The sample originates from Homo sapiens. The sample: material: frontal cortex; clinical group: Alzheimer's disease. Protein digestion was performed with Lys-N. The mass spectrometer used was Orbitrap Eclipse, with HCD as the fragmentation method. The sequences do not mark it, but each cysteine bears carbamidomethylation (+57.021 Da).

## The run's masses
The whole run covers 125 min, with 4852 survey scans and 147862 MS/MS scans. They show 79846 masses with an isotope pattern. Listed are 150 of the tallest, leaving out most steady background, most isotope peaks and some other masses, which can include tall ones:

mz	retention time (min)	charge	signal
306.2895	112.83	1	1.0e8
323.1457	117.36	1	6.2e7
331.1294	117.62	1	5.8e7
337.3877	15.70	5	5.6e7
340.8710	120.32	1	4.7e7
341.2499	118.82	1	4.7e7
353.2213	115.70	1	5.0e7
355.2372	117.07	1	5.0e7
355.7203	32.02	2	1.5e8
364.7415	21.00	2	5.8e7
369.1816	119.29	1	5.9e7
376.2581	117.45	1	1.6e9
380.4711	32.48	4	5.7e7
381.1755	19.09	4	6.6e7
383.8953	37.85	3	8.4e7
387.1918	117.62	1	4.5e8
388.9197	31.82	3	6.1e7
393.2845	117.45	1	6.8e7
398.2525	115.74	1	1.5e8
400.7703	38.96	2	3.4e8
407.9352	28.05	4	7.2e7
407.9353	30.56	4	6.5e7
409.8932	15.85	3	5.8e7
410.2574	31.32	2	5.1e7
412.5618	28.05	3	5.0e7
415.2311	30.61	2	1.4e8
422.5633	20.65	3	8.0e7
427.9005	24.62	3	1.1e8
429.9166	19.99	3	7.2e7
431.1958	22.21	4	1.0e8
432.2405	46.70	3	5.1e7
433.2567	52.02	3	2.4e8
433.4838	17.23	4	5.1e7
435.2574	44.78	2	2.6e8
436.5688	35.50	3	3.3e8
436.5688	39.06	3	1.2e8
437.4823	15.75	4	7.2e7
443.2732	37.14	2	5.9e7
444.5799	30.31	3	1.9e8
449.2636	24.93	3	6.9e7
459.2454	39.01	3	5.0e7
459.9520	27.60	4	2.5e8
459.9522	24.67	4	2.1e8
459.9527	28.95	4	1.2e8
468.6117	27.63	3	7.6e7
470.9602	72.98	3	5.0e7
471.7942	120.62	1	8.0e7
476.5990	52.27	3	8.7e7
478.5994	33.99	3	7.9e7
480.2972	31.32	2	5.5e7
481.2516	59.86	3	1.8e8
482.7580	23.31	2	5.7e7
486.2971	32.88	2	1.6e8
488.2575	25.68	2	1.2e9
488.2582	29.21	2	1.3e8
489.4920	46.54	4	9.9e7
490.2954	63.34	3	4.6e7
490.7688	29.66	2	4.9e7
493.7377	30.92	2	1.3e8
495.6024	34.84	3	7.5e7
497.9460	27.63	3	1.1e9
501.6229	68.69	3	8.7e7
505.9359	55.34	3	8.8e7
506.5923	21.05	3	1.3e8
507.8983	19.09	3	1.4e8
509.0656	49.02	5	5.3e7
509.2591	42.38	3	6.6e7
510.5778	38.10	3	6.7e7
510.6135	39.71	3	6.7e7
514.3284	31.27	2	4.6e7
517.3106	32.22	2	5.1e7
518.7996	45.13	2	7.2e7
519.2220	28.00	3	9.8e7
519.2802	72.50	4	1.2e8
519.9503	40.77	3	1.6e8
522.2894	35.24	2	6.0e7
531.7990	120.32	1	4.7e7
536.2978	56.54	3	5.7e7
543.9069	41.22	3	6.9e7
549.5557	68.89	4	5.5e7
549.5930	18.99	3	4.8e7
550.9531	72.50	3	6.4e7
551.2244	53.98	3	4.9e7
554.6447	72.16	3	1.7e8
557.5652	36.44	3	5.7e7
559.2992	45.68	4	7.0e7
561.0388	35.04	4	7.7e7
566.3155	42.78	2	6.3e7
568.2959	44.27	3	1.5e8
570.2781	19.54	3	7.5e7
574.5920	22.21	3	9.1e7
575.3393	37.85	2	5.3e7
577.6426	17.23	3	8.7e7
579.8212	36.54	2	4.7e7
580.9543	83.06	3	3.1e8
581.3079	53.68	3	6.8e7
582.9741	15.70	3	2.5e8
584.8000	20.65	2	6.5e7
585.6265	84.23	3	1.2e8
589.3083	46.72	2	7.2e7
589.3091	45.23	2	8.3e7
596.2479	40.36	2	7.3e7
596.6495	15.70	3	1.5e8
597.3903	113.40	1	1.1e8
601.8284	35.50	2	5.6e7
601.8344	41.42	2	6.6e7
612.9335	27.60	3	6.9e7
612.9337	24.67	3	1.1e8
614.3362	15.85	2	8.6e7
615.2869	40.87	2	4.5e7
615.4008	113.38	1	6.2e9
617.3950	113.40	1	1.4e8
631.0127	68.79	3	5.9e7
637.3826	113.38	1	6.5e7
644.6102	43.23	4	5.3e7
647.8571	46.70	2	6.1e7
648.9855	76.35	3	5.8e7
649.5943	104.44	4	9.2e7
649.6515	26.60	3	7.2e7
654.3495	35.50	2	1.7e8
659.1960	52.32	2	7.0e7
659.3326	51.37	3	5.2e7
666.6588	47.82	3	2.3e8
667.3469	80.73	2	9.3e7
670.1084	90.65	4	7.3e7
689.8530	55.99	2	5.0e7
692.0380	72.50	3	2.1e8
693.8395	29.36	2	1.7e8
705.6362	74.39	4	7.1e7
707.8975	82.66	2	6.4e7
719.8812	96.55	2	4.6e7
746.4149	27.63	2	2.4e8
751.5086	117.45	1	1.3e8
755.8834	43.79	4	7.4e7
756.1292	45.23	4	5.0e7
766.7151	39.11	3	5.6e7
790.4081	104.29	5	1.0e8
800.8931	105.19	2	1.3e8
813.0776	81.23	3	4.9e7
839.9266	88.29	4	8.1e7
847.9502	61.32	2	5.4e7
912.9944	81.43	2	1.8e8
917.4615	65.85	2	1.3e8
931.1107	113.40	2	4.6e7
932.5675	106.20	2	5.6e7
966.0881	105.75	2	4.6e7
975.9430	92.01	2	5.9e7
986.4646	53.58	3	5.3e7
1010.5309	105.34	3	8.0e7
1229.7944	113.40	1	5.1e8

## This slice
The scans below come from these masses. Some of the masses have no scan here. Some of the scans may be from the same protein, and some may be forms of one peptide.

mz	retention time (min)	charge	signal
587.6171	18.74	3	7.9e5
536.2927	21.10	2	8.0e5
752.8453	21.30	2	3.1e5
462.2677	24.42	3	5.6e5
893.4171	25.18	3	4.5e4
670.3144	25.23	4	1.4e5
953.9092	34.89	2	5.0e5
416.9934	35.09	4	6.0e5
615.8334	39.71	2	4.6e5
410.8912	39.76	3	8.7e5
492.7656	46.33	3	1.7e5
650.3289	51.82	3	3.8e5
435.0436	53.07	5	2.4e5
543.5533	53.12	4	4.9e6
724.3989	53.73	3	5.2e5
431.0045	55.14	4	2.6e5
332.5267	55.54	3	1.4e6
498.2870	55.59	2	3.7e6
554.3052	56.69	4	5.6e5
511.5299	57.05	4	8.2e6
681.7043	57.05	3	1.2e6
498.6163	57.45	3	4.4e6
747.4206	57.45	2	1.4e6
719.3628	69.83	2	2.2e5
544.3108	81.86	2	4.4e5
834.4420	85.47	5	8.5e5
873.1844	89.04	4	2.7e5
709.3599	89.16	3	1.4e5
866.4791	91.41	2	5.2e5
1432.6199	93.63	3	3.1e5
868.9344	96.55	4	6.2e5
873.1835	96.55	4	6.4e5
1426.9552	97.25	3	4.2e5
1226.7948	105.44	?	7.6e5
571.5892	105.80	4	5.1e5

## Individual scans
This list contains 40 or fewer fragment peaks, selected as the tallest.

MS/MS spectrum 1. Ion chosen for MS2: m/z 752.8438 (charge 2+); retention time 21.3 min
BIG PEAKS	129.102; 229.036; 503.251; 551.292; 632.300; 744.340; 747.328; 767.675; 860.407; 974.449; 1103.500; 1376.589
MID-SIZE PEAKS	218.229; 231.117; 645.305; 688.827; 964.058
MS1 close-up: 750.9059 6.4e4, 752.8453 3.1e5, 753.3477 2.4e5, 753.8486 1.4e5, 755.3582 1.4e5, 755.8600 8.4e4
Fragment assignments: 1376.589: y12, 744.340: precursor-NH3^2, 974.449: y8, 503.251: y4, 747.328: y6, 632.300: y5, 860.407: y7, 1103.500: y9
Suggested sequence: KGSEENLDEAREQ (firm, 99%)

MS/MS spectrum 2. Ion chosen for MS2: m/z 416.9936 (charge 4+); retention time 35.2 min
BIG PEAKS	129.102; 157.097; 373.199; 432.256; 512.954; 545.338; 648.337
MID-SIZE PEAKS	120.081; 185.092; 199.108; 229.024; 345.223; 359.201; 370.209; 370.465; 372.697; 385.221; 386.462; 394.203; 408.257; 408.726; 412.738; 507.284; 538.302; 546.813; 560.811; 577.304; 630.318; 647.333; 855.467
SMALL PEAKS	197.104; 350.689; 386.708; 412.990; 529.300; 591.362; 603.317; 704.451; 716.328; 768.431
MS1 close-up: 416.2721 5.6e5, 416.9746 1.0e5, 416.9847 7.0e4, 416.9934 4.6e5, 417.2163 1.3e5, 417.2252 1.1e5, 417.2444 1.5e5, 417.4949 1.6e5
Fragment assignments: 432.256: y4, 545.338: y5, 512.954: y13^3, 120.081: b2-H2O^2, 412.738: precursor-NH3^4, 345.223: y3, 560.811: b9^2, 385.221: y7^2, 412.990: precursor-NH3^4 13C
Suggested sequence: KQIRQLESHLSLGR (good, 90%)

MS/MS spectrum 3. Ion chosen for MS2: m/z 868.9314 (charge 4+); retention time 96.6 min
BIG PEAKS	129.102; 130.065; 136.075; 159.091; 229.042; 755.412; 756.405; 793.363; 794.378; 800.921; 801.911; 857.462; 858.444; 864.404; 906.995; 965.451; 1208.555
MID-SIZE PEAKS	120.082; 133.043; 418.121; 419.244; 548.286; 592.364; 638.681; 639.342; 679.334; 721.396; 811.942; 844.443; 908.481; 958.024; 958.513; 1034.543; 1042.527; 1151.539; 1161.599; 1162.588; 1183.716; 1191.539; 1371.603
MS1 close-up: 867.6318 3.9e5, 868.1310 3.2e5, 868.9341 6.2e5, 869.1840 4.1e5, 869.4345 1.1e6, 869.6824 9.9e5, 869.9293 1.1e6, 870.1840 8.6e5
Fragment assignments: 1208.555: y10, 864.404: y7, 159.091: imm(W), 965.451: y8, 793.363: y6, 857.462: b15^2, 136.075: imm(Y), 906.995: b16^2, 800.921: b14^2, 638.681: b17^3, 548.286: y4, 1183.716: b11, 1151.539: y9, 419.244: y3, 679.334: y5, 1371.603: y11, 1161.599: b21^2, 1191.539: y10-NH3, 418.121: int. PCC, 133.043: imm(C(cam)), 592.364: b11^2
Suggested sequence: KVVVSNRLVTSPCCIVTSTYGWTANMERIM (good, 90%)

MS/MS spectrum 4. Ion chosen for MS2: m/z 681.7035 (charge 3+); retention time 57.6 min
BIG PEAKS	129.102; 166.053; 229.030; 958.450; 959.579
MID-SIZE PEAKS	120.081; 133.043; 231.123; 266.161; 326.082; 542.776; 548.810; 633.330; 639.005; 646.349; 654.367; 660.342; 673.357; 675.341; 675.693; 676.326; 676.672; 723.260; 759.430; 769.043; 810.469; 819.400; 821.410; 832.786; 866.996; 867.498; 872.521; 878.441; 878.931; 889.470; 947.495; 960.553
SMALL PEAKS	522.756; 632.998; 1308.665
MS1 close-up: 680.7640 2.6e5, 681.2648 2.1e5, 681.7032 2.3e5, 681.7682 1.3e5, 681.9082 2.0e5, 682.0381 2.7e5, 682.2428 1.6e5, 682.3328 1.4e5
Fragment assignments: 759.430: y6, 646.349: y5, 639.005: y16^3, 889.470: y15^2, 872.521: y7, 266.161: b2, 947.495: b8, 542.776: b9^2, 548.810: y9^2, 675.693: precursor-H2O^3, 1308.665: y11
Suggested sequence: KHLEINPDHSIIETLRQ (good, 90%)

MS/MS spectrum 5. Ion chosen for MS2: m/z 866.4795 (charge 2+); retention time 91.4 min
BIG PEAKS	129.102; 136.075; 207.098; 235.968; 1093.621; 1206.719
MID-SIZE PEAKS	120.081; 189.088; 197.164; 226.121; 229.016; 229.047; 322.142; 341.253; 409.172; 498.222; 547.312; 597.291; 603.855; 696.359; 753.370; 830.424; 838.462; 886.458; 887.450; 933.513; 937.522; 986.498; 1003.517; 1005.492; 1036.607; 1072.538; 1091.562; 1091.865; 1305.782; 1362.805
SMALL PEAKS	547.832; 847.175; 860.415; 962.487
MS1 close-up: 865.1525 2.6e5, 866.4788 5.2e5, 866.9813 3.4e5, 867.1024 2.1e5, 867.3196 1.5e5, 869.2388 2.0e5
Fragment assignments: 136.075: imm(Y), 1206.719: b12, 1093.621: b11, 207.098: y2, 1305.782: b13, 1036.607: b10, 696.359: y7, 937.522: b9, 322.142: int. GYT, 1362.805: b14, 838.462: b8, 189.088: y2-H2O, 409.172: y4-H2O, 597.291: int. PVGDEV, 547.312: b11^2, 498.222: int. PVGDE, 603.855: b12^2, 341.253: b3
Suggested sequence: KVLPVGDEVVGIVGYTS (firm, 99%)

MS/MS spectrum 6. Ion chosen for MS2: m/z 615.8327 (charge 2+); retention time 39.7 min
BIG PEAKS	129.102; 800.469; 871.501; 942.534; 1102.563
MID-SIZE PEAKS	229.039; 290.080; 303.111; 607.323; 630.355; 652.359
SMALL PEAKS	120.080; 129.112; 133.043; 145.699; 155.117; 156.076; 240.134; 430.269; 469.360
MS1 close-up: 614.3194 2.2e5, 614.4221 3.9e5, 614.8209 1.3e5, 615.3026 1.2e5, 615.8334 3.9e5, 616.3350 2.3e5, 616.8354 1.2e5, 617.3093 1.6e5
Fragment assignments: 1102.563: y11, 942.534: y10, 871.501: y9, 800.469: y8, 630.355: y6, 607.323: precursor-NH3^2, 303.111: int. CAA, 129.112: imm(R), 133.043: imm(C(cam)), 430.269: y4
Suggested sequence: KCAAGLAELAAR (firm, 99%)

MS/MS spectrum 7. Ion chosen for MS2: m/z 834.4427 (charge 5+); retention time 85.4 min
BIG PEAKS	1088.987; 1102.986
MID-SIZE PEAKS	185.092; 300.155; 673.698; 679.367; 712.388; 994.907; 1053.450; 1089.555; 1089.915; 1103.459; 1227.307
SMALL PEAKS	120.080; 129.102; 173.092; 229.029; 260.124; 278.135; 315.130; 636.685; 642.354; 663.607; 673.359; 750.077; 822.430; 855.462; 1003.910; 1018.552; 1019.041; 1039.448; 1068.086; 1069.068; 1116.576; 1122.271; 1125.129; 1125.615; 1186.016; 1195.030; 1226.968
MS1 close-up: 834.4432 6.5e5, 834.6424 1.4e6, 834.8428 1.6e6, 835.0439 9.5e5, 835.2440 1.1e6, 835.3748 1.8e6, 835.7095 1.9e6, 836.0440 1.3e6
Fragment assignments: 300.155: int. GEL, 1227.307: b33^3 13C, 712.388: b19^3, 679.367: b18^3, 1122.271: b30^3, 1125.615: b9, 1068.086: b19^2, 855.462: b23^3, 278.135: y3, 1018.552: b18^2, 1226.968: b33^3, 750.077: b20^3, 636.685: b17^3, 260.124: y3-H2O, 822.430: b22^3, 315.130: int. QGE
Suggested sequence: KIREQNLQDIKTAGPQSQVLCGVVMDRSLVQGELVTAS (good, 90%)

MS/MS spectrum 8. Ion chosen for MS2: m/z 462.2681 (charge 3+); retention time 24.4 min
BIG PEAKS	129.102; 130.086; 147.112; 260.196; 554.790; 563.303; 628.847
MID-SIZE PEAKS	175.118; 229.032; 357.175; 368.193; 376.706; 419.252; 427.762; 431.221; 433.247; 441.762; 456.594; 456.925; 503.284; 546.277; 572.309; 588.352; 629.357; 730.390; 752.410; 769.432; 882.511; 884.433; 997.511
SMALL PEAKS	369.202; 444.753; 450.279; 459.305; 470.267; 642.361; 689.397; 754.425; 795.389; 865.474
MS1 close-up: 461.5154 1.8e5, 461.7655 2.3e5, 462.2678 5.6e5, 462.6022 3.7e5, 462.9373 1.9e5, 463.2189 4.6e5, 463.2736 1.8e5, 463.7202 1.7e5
Fragment assignments: 129.102: y1-H2O, 260.196: y2, 147.112: y1, 563.303: b9^2, 628.847: y10^2, 130.086: y1-NH3, 554.790: b9-NH3^2, 752.410: b6-NH3, 376.706: b6-NH3^2, 441.762: b7^2, 456.925: precursor-NH3^3 13C, 456.594: precursor-NH3^3, 769.432: b6, 572.309: y9^2, 357.175: int. LQD, 433.247: b7-NH3^2, 503.284: y4, 882.511: b7, 865.474: b7-NH3
Suggested sequence: KIREQNLQDIK (firm, 99%)

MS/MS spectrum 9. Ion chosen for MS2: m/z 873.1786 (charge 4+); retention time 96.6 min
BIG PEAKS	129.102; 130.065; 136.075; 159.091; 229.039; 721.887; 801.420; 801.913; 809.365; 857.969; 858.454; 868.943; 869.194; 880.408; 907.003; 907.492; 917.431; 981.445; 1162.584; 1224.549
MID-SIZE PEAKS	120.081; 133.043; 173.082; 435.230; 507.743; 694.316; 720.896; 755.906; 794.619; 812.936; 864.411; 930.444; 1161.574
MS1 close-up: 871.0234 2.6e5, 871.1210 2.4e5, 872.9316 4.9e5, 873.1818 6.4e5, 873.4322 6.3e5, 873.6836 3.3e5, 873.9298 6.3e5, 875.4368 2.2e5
Fragment assignments: 981.445: y8, 136.075: imm(Y), 159.091: imm(W), 880.408: y7, 1224.549: y10, 907.492: b16^2, 809.365: y6, 857.969: b15^2, 868.943: precursor-NH3^4, 801.420: b14^2, 869.194: precursor-NH3^4 13C, 694.316: y11^2, 133.043: imm(C(cam))
Suggested sequence: KVVVSN(+0.98)RLVTSPCCIVTSTYGWTANM(+15.99)ERIM (tentative, 50%); KVVVSN(+0.98)RLVTSPCCIVTSTYGWTANMERIM(+15.99) (speculative, 25%)

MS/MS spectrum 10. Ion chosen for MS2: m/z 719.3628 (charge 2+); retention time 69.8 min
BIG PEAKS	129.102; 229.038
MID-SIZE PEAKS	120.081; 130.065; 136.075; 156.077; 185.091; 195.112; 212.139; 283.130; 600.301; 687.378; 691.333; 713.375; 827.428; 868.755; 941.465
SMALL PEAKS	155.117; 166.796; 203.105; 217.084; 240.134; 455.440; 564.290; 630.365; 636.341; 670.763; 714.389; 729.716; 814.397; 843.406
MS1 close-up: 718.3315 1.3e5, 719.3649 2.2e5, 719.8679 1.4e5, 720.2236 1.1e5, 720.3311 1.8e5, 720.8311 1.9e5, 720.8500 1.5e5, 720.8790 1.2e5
Fragment assignments: 136.075: imm(Y), 941.465: b8, 283.130: y2, 827.428: b7, 600.301: b5, 240.134: b2-NH3
Suggested sequence: KQDLDINNITTY (good, 90%)

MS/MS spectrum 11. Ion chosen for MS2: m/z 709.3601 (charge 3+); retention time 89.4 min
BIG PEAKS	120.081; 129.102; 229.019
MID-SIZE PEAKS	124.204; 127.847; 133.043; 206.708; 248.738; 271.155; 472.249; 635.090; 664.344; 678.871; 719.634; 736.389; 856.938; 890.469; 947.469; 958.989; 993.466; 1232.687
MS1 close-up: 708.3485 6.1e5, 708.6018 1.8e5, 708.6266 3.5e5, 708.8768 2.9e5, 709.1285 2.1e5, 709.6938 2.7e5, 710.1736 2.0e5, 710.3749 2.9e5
Fragment assignments: no assignments
Suggested sequence: unassigned

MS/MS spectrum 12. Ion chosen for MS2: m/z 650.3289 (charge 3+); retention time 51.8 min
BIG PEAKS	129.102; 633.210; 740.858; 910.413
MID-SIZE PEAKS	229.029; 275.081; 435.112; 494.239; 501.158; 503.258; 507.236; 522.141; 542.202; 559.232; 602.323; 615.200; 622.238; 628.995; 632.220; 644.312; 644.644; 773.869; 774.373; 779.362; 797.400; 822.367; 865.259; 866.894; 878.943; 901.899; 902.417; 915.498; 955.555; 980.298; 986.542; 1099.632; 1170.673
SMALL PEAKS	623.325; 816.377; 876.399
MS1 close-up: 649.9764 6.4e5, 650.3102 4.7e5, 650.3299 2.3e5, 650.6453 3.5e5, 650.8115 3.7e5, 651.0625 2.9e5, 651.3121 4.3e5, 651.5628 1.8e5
Fragment assignments: 644.644: precursor-NH3^3, 1099.632: b10, 986.542: b9, 644.312: y12-H2O^2, 902.417: y16-NH3^2, 628.995: precursor-CH4SO^3
Suggested sequence: KEETRLATGLDGM(+15.99)RIEN (tentative, 60%)

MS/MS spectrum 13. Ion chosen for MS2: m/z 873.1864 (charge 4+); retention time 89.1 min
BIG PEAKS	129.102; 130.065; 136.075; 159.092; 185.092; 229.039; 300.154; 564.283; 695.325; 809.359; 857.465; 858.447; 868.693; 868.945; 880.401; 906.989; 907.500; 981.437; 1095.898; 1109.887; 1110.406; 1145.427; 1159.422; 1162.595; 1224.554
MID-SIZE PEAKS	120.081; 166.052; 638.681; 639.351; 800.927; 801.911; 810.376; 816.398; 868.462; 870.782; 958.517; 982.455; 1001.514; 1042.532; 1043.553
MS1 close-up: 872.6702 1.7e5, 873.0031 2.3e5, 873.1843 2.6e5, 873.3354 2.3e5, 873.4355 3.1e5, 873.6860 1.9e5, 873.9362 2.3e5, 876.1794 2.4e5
Fragment assignments: 159.092: imm(W), 880.401: y7, 981.437: y8, 809.359: y6, 136.075: imm(Y), 1224.554: y10, 857.465: b15^2, 185.092: int. SP, 868.945: precursor-NH3^4 13C, 906.989: b16^2, 868.693: precursor-NH3^4, 564.283: y4, 695.325: y5, 638.681: b17^3, 816.398: y7-CH4SO, 800.927: b14^2, 1042.532: b19-H2O^2, 166.052: y1
Suggested sequence: KVVVSNRLVTSPCCIVTSTYGWTANMERIM(+15.99) with an M+1 precursor (good, 85%)

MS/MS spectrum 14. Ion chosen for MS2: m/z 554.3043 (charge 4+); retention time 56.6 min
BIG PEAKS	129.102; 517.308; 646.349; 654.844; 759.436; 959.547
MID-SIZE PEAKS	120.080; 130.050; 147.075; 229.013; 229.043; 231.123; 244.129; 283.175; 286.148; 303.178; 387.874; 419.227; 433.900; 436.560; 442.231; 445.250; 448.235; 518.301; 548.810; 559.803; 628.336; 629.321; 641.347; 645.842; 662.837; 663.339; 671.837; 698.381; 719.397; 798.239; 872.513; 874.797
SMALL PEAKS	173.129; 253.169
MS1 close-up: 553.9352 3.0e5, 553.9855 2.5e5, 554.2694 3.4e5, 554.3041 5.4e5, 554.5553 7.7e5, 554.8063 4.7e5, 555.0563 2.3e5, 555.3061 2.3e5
Fragment assignments: 646.349: y5, 759.436: y6, 517.308: y4, 959.547: y8, 654.844: y11^2, 872.513: y7, 663.339: b11-NH3^2, 628.336: b10^2, 548.810: y9^2, 448.235: b11^3, 645.842: y11-H2O^2, 662.837: b11-H2O^2, 629.321: y5-NH3, 671.837: b11^2, 445.250: b7-NH3^2, 130.050: y1-NH3, 559.803: b9^2, 286.148: y2-NH3, 719.397: b12-H2O^2, 419.227: b10^3, 283.175: b2-NH3, 147.075: y1, 303.178: y2
Suggested sequence: (+43.01)-KKHLEINPDHSIIETLRQ (tentative, 50%); KK(+43.01)HLEINPDHSIIETLRQ (speculative, 35%)

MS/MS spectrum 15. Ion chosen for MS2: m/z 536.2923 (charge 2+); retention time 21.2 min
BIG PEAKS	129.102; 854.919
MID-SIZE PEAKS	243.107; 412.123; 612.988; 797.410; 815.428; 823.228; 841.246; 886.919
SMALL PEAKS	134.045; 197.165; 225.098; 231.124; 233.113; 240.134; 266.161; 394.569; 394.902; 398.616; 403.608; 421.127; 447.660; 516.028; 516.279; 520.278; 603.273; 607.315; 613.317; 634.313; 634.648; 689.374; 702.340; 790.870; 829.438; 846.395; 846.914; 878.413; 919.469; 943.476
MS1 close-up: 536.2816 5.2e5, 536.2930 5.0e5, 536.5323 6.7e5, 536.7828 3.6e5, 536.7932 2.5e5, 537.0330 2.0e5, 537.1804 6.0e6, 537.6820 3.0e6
Fragment assignments: 797.410: y8-H2O, 243.107: y2, 815.428: y8, 240.134: b2-NH3, 603.273: y6, 943.476: y9, 702.340: y7, 225.098: y2-H2O
Suggested sequence: KQLVSSSVHS (firm, 99%)

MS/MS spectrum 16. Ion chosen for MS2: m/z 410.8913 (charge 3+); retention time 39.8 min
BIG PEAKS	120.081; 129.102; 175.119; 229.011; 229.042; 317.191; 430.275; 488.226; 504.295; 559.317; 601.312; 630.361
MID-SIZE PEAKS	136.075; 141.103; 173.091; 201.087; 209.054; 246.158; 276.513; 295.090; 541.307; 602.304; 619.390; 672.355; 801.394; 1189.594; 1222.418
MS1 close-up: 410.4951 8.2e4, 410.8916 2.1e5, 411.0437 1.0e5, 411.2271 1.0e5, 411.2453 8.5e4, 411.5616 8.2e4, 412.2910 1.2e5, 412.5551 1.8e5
Fragment assignments: 430.275: y4, 317.191: y3, 601.312: b6, 559.317: y5, 488.226: b5, 175.119: y1, 630.361: y6, 672.355: b7, 541.307: y5-H2O, 246.158: y2, 201.087: int. AE, 801.394: b8, 173.091: int. AE-CO
Suggested sequence: KCAAGLAELAAR (firm, 99%)

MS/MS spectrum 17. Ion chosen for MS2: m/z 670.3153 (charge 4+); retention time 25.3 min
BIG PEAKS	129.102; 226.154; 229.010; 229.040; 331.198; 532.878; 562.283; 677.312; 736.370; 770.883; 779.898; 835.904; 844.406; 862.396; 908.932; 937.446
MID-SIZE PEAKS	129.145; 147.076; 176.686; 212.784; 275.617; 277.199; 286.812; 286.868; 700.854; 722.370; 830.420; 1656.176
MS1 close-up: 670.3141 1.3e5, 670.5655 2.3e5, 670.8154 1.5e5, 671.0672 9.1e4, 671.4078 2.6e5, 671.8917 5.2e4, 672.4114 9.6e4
Fragment assignments: 844.406: b15^2, 677.312: y7, 908.932: b16^2, 562.283: y6, 770.883: b14-H2O^2, 736.370: b13^2, 331.198: y3, 937.446: b17^2, 862.396: y9, 835.904: b15-NH3^2, 779.898: b14^2, 226.154: int. PK, 700.854: b12^2
Suggested sequence: KTRWLNSGRGDEASEEGQN(+0.98)GSSPKS (good, 90%)

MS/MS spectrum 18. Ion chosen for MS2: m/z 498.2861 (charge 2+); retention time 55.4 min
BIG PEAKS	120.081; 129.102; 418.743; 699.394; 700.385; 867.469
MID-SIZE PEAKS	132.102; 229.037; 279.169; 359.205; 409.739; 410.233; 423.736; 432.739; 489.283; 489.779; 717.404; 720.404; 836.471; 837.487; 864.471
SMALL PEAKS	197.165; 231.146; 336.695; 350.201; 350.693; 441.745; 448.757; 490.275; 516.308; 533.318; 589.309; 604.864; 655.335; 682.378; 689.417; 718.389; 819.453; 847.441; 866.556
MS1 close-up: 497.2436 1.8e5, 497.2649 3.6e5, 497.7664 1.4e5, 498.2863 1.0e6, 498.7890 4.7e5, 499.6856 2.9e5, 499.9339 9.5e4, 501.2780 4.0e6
Fragment assignments: 120.081: imm(F), 867.469: y7, 699.394: b6-H2O, 432.739: b7^2, 132.102: y1, 864.471: b7, 836.471: a7, 720.404: y6, 279.169: y2, 717.404: b6, 423.736: b7-H2O^2, 359.205: b6^2, 489.283: precursor-H2O^2, 847.441: b7-NH3, 350.693: b6-NH3^2, 533.318: b4, 350.201: b6-H2O^2
Suggested sequence: KFRTPSFL (firm, 99%)

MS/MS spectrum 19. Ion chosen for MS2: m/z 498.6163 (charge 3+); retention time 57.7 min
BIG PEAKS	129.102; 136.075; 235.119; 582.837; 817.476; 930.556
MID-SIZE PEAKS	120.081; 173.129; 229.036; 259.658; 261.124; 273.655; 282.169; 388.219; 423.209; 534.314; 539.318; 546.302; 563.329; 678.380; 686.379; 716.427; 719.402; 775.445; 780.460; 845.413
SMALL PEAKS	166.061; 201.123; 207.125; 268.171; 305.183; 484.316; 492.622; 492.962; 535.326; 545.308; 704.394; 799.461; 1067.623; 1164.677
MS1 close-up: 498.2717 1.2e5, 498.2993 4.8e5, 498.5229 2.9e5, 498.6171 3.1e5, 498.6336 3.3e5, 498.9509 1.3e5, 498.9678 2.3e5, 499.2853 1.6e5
Fragment assignments: 136.075: imm(Y), 563.329: y5-H2O, 678.380: y6, 775.445: y7, 686.379: int. PPYISK, 719.402: b6, 539.318: b5-NH3, 388.219: y7^2, 305.183: y3, 201.123: y2-NH3, 492.622: precursor-H2O^3
Suggested sequence: KITVNYPPYISKA (good, 90%)
Looks chimeric with: KSIPHITSDRLLI, 3+, precursor 498.30. Ions: 716.427: y6, 817.476: y7, 930.556: y8, 1067.623: y9, 1164.677: y10

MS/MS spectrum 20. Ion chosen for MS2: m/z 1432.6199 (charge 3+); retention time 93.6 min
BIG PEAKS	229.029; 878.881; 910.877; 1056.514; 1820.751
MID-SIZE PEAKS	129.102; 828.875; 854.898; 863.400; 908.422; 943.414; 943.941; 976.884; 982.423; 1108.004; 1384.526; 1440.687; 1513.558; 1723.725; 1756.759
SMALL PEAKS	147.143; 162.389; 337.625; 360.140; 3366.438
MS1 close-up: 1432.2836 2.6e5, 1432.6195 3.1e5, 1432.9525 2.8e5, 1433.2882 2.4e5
Fragment assignments: 910.877: y16^2, 1820.751: y16, 878.881: y16-CH4SO^2, 1056.514: b10, 1384.526: y12, 1756.759: y16-CH4SO, 1723.725: y15, 982.423: y8, 1440.687: b14, 1513.558: y13, 863.400: b17-H2O^2, 828.875: b16^2, 1108.004: b22^2, 360.140: int. TEE
Suggested sequence: KLGLGIDEDDPTADDTSAAVTEEMPPLEGDDDTSRM(+15.99)EEVD with an M+1 precursor (tentative, 60%)

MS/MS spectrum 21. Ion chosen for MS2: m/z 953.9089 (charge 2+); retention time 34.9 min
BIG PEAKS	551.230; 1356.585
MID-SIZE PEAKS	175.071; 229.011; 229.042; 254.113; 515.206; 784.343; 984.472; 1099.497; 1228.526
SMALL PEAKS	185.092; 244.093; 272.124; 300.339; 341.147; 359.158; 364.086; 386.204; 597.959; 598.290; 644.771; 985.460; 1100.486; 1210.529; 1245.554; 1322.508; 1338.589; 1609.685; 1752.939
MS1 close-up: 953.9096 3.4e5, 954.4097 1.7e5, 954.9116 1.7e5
Fragment assignments: 551.230: y6, 1356.585: b13, 1228.526: b12, 1099.497: b11, 254.113: int. PSS-H2O, 784.343: b8, 175.071: y2-H2O, 984.472: b10, 386.204: b4, 598.290: b6, 272.124: int. PSS, 1338.589: b13-H2O, 185.092: int. PS, 359.158: int. PSSS, 1210.529: b12-H2O, 1609.685: b16-H2O
Suggested sequence: KAGEPDGESLDEQPSSSSS (good, 90%)

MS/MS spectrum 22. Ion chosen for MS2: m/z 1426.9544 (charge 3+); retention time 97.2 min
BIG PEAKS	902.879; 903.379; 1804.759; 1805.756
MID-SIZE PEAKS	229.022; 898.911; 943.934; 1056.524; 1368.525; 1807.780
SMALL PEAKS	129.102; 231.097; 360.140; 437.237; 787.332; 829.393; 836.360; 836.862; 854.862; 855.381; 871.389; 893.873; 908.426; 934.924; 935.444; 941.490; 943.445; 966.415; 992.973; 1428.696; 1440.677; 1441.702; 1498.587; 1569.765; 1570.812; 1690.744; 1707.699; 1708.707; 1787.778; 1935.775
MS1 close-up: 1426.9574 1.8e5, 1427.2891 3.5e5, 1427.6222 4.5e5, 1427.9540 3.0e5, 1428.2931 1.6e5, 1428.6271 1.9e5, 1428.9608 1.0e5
Fragment assignments: 903.379: y16^2 13C, 902.879: y16^2, 1805.756: y16 13C, 1804.759: y16, 1368.525: y12, 1056.524: b10, 898.911: b18-H2O^2, 1708.707: y15 13C, 360.140: int. TEE, 1707.699: y15, 943.445: b19^2, 437.237: int. PPLE, 1440.677: b14, 941.490: b9, 934.924: b19-NH3^2, 966.415: y8, 992.973: b20^2, 893.873: y16-H2O^2, 1935.775: y17
Suggested sequence: KLGLGIDEDDPTADDTSAAVTEEMPPLEGDDDTSRMEEVD (good, 90%)

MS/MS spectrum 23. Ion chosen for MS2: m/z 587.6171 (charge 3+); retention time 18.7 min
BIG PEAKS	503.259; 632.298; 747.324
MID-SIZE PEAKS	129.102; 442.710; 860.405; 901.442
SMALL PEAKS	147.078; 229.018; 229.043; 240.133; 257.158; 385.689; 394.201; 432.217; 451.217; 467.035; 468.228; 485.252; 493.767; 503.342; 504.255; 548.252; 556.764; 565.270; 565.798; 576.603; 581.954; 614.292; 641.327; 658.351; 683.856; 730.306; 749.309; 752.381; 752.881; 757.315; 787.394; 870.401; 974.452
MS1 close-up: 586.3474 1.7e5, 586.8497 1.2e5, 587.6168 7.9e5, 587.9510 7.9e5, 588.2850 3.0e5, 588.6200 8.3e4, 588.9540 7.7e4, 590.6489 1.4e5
Against scan 1, this peptide measures about 256.16 Da heavier. Shared peaks include that scan's y4, y5, y6, y7 and y8.
Fragment assignments: 747.324: y6, 632.298: y5, 503.259: y4, 860.405: y7, 901.442: b8, 442.710: b8-NH3^2, 974.452: y8, 787.394: b7, 485.252: y4-H2O, 730.306: y6-NH3, 451.217: b8^2, 240.133: b2-NH3, 394.201: b7^2, 658.351: b6, 581.954: precursor-NH3^3, 614.292: y5-H2O, 565.270: b10^2, 432.217: y3, 556.764: b10-NH3^2, 641.327: b6-NH3, 257.158: b2, 147.078: y1, 385.689: b7-NH3^2
Suggested sequence: KQKGSEENLDEAREQ (firm, 99%)

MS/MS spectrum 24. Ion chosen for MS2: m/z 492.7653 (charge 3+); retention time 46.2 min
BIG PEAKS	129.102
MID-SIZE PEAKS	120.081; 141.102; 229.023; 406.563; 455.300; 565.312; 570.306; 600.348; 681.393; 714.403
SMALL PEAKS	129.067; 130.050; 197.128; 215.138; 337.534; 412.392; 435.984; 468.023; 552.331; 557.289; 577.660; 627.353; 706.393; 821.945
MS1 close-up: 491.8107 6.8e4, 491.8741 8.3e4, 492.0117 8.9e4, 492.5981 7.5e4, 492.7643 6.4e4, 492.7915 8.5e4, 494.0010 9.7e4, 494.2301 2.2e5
Fragment assignments: no assignments
Suggested sequence: none found

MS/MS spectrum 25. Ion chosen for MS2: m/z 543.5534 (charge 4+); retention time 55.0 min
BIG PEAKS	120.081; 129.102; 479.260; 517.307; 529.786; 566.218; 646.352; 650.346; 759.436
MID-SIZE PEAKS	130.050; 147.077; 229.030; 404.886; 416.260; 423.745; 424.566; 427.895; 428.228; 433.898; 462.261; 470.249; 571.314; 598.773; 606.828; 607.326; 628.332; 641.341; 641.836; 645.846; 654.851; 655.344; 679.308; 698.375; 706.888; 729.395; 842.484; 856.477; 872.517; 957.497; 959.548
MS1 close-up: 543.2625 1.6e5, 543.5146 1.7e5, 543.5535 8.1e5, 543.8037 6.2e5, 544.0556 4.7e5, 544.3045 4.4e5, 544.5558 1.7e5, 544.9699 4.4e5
Relative to scan 4, the neutral mass is about 128.10 Da heavier. Shared peaks include that scan's y5, y6 and y7. Shifted by that mass, divided by the ion's charge: that scan's b9^2 to 606.828 (b10^2 here).
Fragment assignments: 646.352: y5, 759.436: y6, 129.102: b2^2, 517.307: y4, 650.346: b11^2, 529.786: b9-NH3^2, 433.898: b11^3, 641.836: b11-NH3^2, 872.517: y7, 959.548: y8, 654.851: y11^2, 628.332: y5-H2O, 130.050: y1-NH3, 641.341: b11-H2O^2, 645.846: y11-H2O^2, 607.326: b10^2 13C, 698.375: b12-NH3^2, 416.260: y3, 147.077: y1, 606.828: b10^2, 706.888: b12^2, 404.886: b10^3, 423.745: b7-NH3^2
Suggested sequence: KKHLEINPDHSIIETLRQ (firm, 99%)

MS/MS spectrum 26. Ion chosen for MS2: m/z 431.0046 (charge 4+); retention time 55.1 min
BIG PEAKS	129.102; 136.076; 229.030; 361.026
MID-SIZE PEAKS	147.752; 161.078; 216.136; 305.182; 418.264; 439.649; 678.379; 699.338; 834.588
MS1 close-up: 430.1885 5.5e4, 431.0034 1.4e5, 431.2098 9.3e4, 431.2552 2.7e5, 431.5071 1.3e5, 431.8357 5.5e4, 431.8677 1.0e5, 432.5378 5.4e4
Fragment assignments: 136.076: imm(Y), 305.182: y3, 418.264: y4, 678.379: y6
Suggested sequence: KVKITVNYPPYISKA (tentative, 60%)

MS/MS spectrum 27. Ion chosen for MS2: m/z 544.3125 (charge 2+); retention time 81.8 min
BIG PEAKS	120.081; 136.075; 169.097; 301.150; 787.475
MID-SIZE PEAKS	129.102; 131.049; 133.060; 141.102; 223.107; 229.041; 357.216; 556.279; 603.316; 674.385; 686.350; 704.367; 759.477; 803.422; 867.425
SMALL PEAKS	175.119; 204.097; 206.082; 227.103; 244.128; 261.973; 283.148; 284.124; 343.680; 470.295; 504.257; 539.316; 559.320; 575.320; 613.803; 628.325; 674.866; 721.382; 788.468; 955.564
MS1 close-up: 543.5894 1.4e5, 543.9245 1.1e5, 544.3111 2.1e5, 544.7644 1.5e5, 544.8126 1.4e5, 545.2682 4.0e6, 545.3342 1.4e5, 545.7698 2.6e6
Fragment assignments: 120.081: imm(F), 301.150: y3, 169.097: int. PA, 787.475: b7, 133.060: y1, 674.385: b6, 141.102: int. PA-CO, 357.216: b3, 759.477: a7, 204.097: y2, 470.295: b4, 244.128: b2, 955.564: b9, 284.124: y3-NH3, 227.103: b2-NH3
Suggested sequence: KDILFGIPAN (firm, 99%)

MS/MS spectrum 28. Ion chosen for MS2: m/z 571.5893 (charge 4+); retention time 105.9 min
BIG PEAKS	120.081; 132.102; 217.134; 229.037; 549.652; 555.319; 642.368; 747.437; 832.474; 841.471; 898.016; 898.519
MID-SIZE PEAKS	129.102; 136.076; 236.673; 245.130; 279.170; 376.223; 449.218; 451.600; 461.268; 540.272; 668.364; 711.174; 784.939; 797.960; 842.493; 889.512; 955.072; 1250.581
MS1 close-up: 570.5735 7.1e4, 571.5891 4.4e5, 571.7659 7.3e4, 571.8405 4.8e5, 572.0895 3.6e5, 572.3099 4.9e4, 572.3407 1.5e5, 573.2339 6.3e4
Fragment assignments: 898.519: b16^2 13C, 841.471: b15^2, 120.081: imm(F), 832.474: b15-H2O^2, 898.016: b16^2, 132.102: y1, 747.437: b13^2, 642.368: b11^2, 376.223: y3, 797.960: b14^2, 279.170: y2, 889.512: b16-NH3^2
Suggested sequence: KRDTLLGEKELPLTSLLPFL (good, 90%)

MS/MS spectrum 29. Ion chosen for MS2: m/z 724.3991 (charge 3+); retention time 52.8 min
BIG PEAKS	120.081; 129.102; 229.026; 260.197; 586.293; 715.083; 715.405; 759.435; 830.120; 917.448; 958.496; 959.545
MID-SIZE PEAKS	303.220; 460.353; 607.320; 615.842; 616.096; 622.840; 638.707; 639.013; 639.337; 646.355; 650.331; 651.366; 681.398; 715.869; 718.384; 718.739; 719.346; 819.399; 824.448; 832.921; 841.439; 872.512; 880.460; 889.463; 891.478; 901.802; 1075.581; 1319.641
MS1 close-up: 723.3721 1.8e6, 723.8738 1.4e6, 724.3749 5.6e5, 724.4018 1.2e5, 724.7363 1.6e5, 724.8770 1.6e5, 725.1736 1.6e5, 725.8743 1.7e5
The same neutral mass as scan 25, in a different charge state, but 2 min earlier. Shared peaks include scan 25's b2^2, b11^2, y5, y6, y7 and y8.
Fragment assignments: 129.102: b2^2, 959.545: y8, 759.435: y6, 889.463: y15^2, 718.384: precursor-H2O^3, 872.512: y7, 880.460: y15-H2O^2, 650.331: b11^2, 646.355: y5, 832.921: y14^2, 1075.581: b9, 718.739: precursor-NH3^3
Suggested sequence: KKHLEINPDHSIIETLRQ (good, 90%)

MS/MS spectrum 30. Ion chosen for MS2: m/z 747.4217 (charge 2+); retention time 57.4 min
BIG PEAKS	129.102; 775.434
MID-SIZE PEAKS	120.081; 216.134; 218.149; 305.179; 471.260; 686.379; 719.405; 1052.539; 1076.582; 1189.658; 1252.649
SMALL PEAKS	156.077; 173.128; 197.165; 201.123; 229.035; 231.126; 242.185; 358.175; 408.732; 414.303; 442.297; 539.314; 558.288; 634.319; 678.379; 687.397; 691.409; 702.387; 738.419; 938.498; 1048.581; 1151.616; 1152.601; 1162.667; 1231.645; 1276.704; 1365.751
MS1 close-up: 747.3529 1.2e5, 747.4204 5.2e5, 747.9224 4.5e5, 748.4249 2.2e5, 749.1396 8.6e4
The same neutral mass as scan 19, in a different charge state and at about the same time. Recurring here: that scan's b6, y3, y6 and y7.
Fragment assignments: 775.434: y7, 216.134: int. SK, 719.405: b6, 1252.649: y11, 1076.582: b9, 1189.658: b10, 305.179: y3, 218.149: y2, 1052.539: y9, 471.260: int. PPYI, 938.498: y8, 702.387: b6-NH3, 558.288: int. PPYIS, 408.732: b7^2, 358.175: int. YPP, 1365.751: y12, 678.379: y6, 1048.581: a9, 201.123: y2-NH3, 442.297: b4, 1151.616: y10, 738.419: precursor-H2O^2, 1276.704: b11, 539.314: b5-NH3, 414.303: a4, 242.185: b2, 691.409: a6
Suggested sequence: KITVNYPPYISKA (firm, 99%)

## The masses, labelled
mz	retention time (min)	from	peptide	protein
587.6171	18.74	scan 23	KQKGSEENLDEAREQ	ADD1
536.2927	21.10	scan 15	KQLVSSSVHS	CDC42EP4
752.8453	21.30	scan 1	KGSEENLDEAREQ	ADD1
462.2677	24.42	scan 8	KIREQNLQDIK	ADD1
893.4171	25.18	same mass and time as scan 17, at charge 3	KTRWLNSGRGDEASEEGQN(+0.98)GSSPKS	ADD1
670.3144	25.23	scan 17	KTRWLNSGRGDEASEEGQN(+0.98)GSSPKS	ADD1
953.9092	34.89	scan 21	KAGEPDGESLDEQPSSSSS	CDC42EP4
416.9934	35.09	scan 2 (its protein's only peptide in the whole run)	KQIRQLESHLSLGR	PEX11B (rests on one peptide)
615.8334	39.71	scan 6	KCAAGLAELAAR	GPS1
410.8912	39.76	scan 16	KCAAGLAELAAR	GPS1
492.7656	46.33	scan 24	unknown	-
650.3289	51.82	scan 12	KEETRLATGLDGM(+15.99)RIEN (uncertain)	OPCML, if the peptide is right
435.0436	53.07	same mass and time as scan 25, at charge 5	KKHLEINPDHSIIETLRQ	HSP90AA1
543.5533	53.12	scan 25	KKHLEINPDHSIIETLRQ	HSP90AA1
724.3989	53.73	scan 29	KKHLEINPDHSIIETLRQ	HSP90AA1
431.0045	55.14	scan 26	KVKITVNYPPYISKA (uncertain)	OPCML, if the peptide is right
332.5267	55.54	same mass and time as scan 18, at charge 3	KFRTPSFL	ADD1 (or a close relative)
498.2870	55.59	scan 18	KFRTPSFL	ADD1 (or a close relative)
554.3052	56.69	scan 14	(+43.01)-KKHLEINPDHSIIETLRQ (site uncertain)	HSP90AA1
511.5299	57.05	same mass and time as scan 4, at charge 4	KHLEINPDHSIIETLRQ	HSP90AA1
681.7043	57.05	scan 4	KHLEINPDHSIIETLRQ	HSP90AA1
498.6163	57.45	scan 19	KITVNYPPYISKA	OPCML
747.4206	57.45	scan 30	KITVNYPPYISKA	OPCML
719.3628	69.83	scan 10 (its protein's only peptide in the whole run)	KQDLDINNITTY	CALB1 (rests on one peptide)
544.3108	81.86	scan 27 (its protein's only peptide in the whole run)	KDILFGIPAN	DLGAP1 (or a close relative) (rests on one peptide)
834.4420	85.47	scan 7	KIREQNLQDIKTAGPQSQVLCGVVMDRSLVQGELVTAS	ADD1
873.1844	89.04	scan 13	KVVVSNRLVTSPCCIVTSTYGWTANMERIM(+15.99) with an M+1 precursor	HSP90AA1
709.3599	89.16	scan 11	unknown	-
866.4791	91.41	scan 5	KVLPVGDEVVGIVGYTS	NT5E
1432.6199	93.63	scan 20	KLGLGIDEDDPTADDTSAAVTEEMPPLEGDDDTSRM(+15.99)EEVD with an M+1 precursor (uncertain)	HSP90AA1, if the peptide is right
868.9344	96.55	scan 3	KVVVSNRLVTSPCCIVTSTYGWTANMERIM	HSP90AA1
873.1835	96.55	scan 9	KVVVSN(+0.98)RLVTSPCCIVTSTYGWTANM(+15.99)ERIM (uncertain)	HSP90AA1, if the peptide is right
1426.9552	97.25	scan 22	KLGLGIDEDDPTADDTSAAVTEEMPPLEGDDDTSRMEEVD	HSP90AA1
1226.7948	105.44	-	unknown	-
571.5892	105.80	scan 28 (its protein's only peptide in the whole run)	KRDTLLGEKELPLTSLLPFL	C2CD4C (rests on one peptide)

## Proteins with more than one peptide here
- Scans 1, 7, 8, 17, 18 and 23: 6 peptides of Alpha-adducin (ADD1, P35611). These scans cover residues 444-468, 505-542, 582-596 and 721-728 of its 737 residues. 1 of the peptides could also come from a close relative.
- Scans 3, 4, 13, 14, 22, 25 and 29: 4 peptides of Heat shock protein HSP 90-alpha (HSP90AA1, P07900). These scans cover residues 585-614, 631-648 and 693-732 of its 732 residues. Scans 9 and 20 may belong here too.
- Scans 15 and 21: 2 peptides of Cdc42 effector protein 4 (CDC42EP4, Q9H3Q1). These scans cover residues 5-14 and 56-74 of its 356 residues.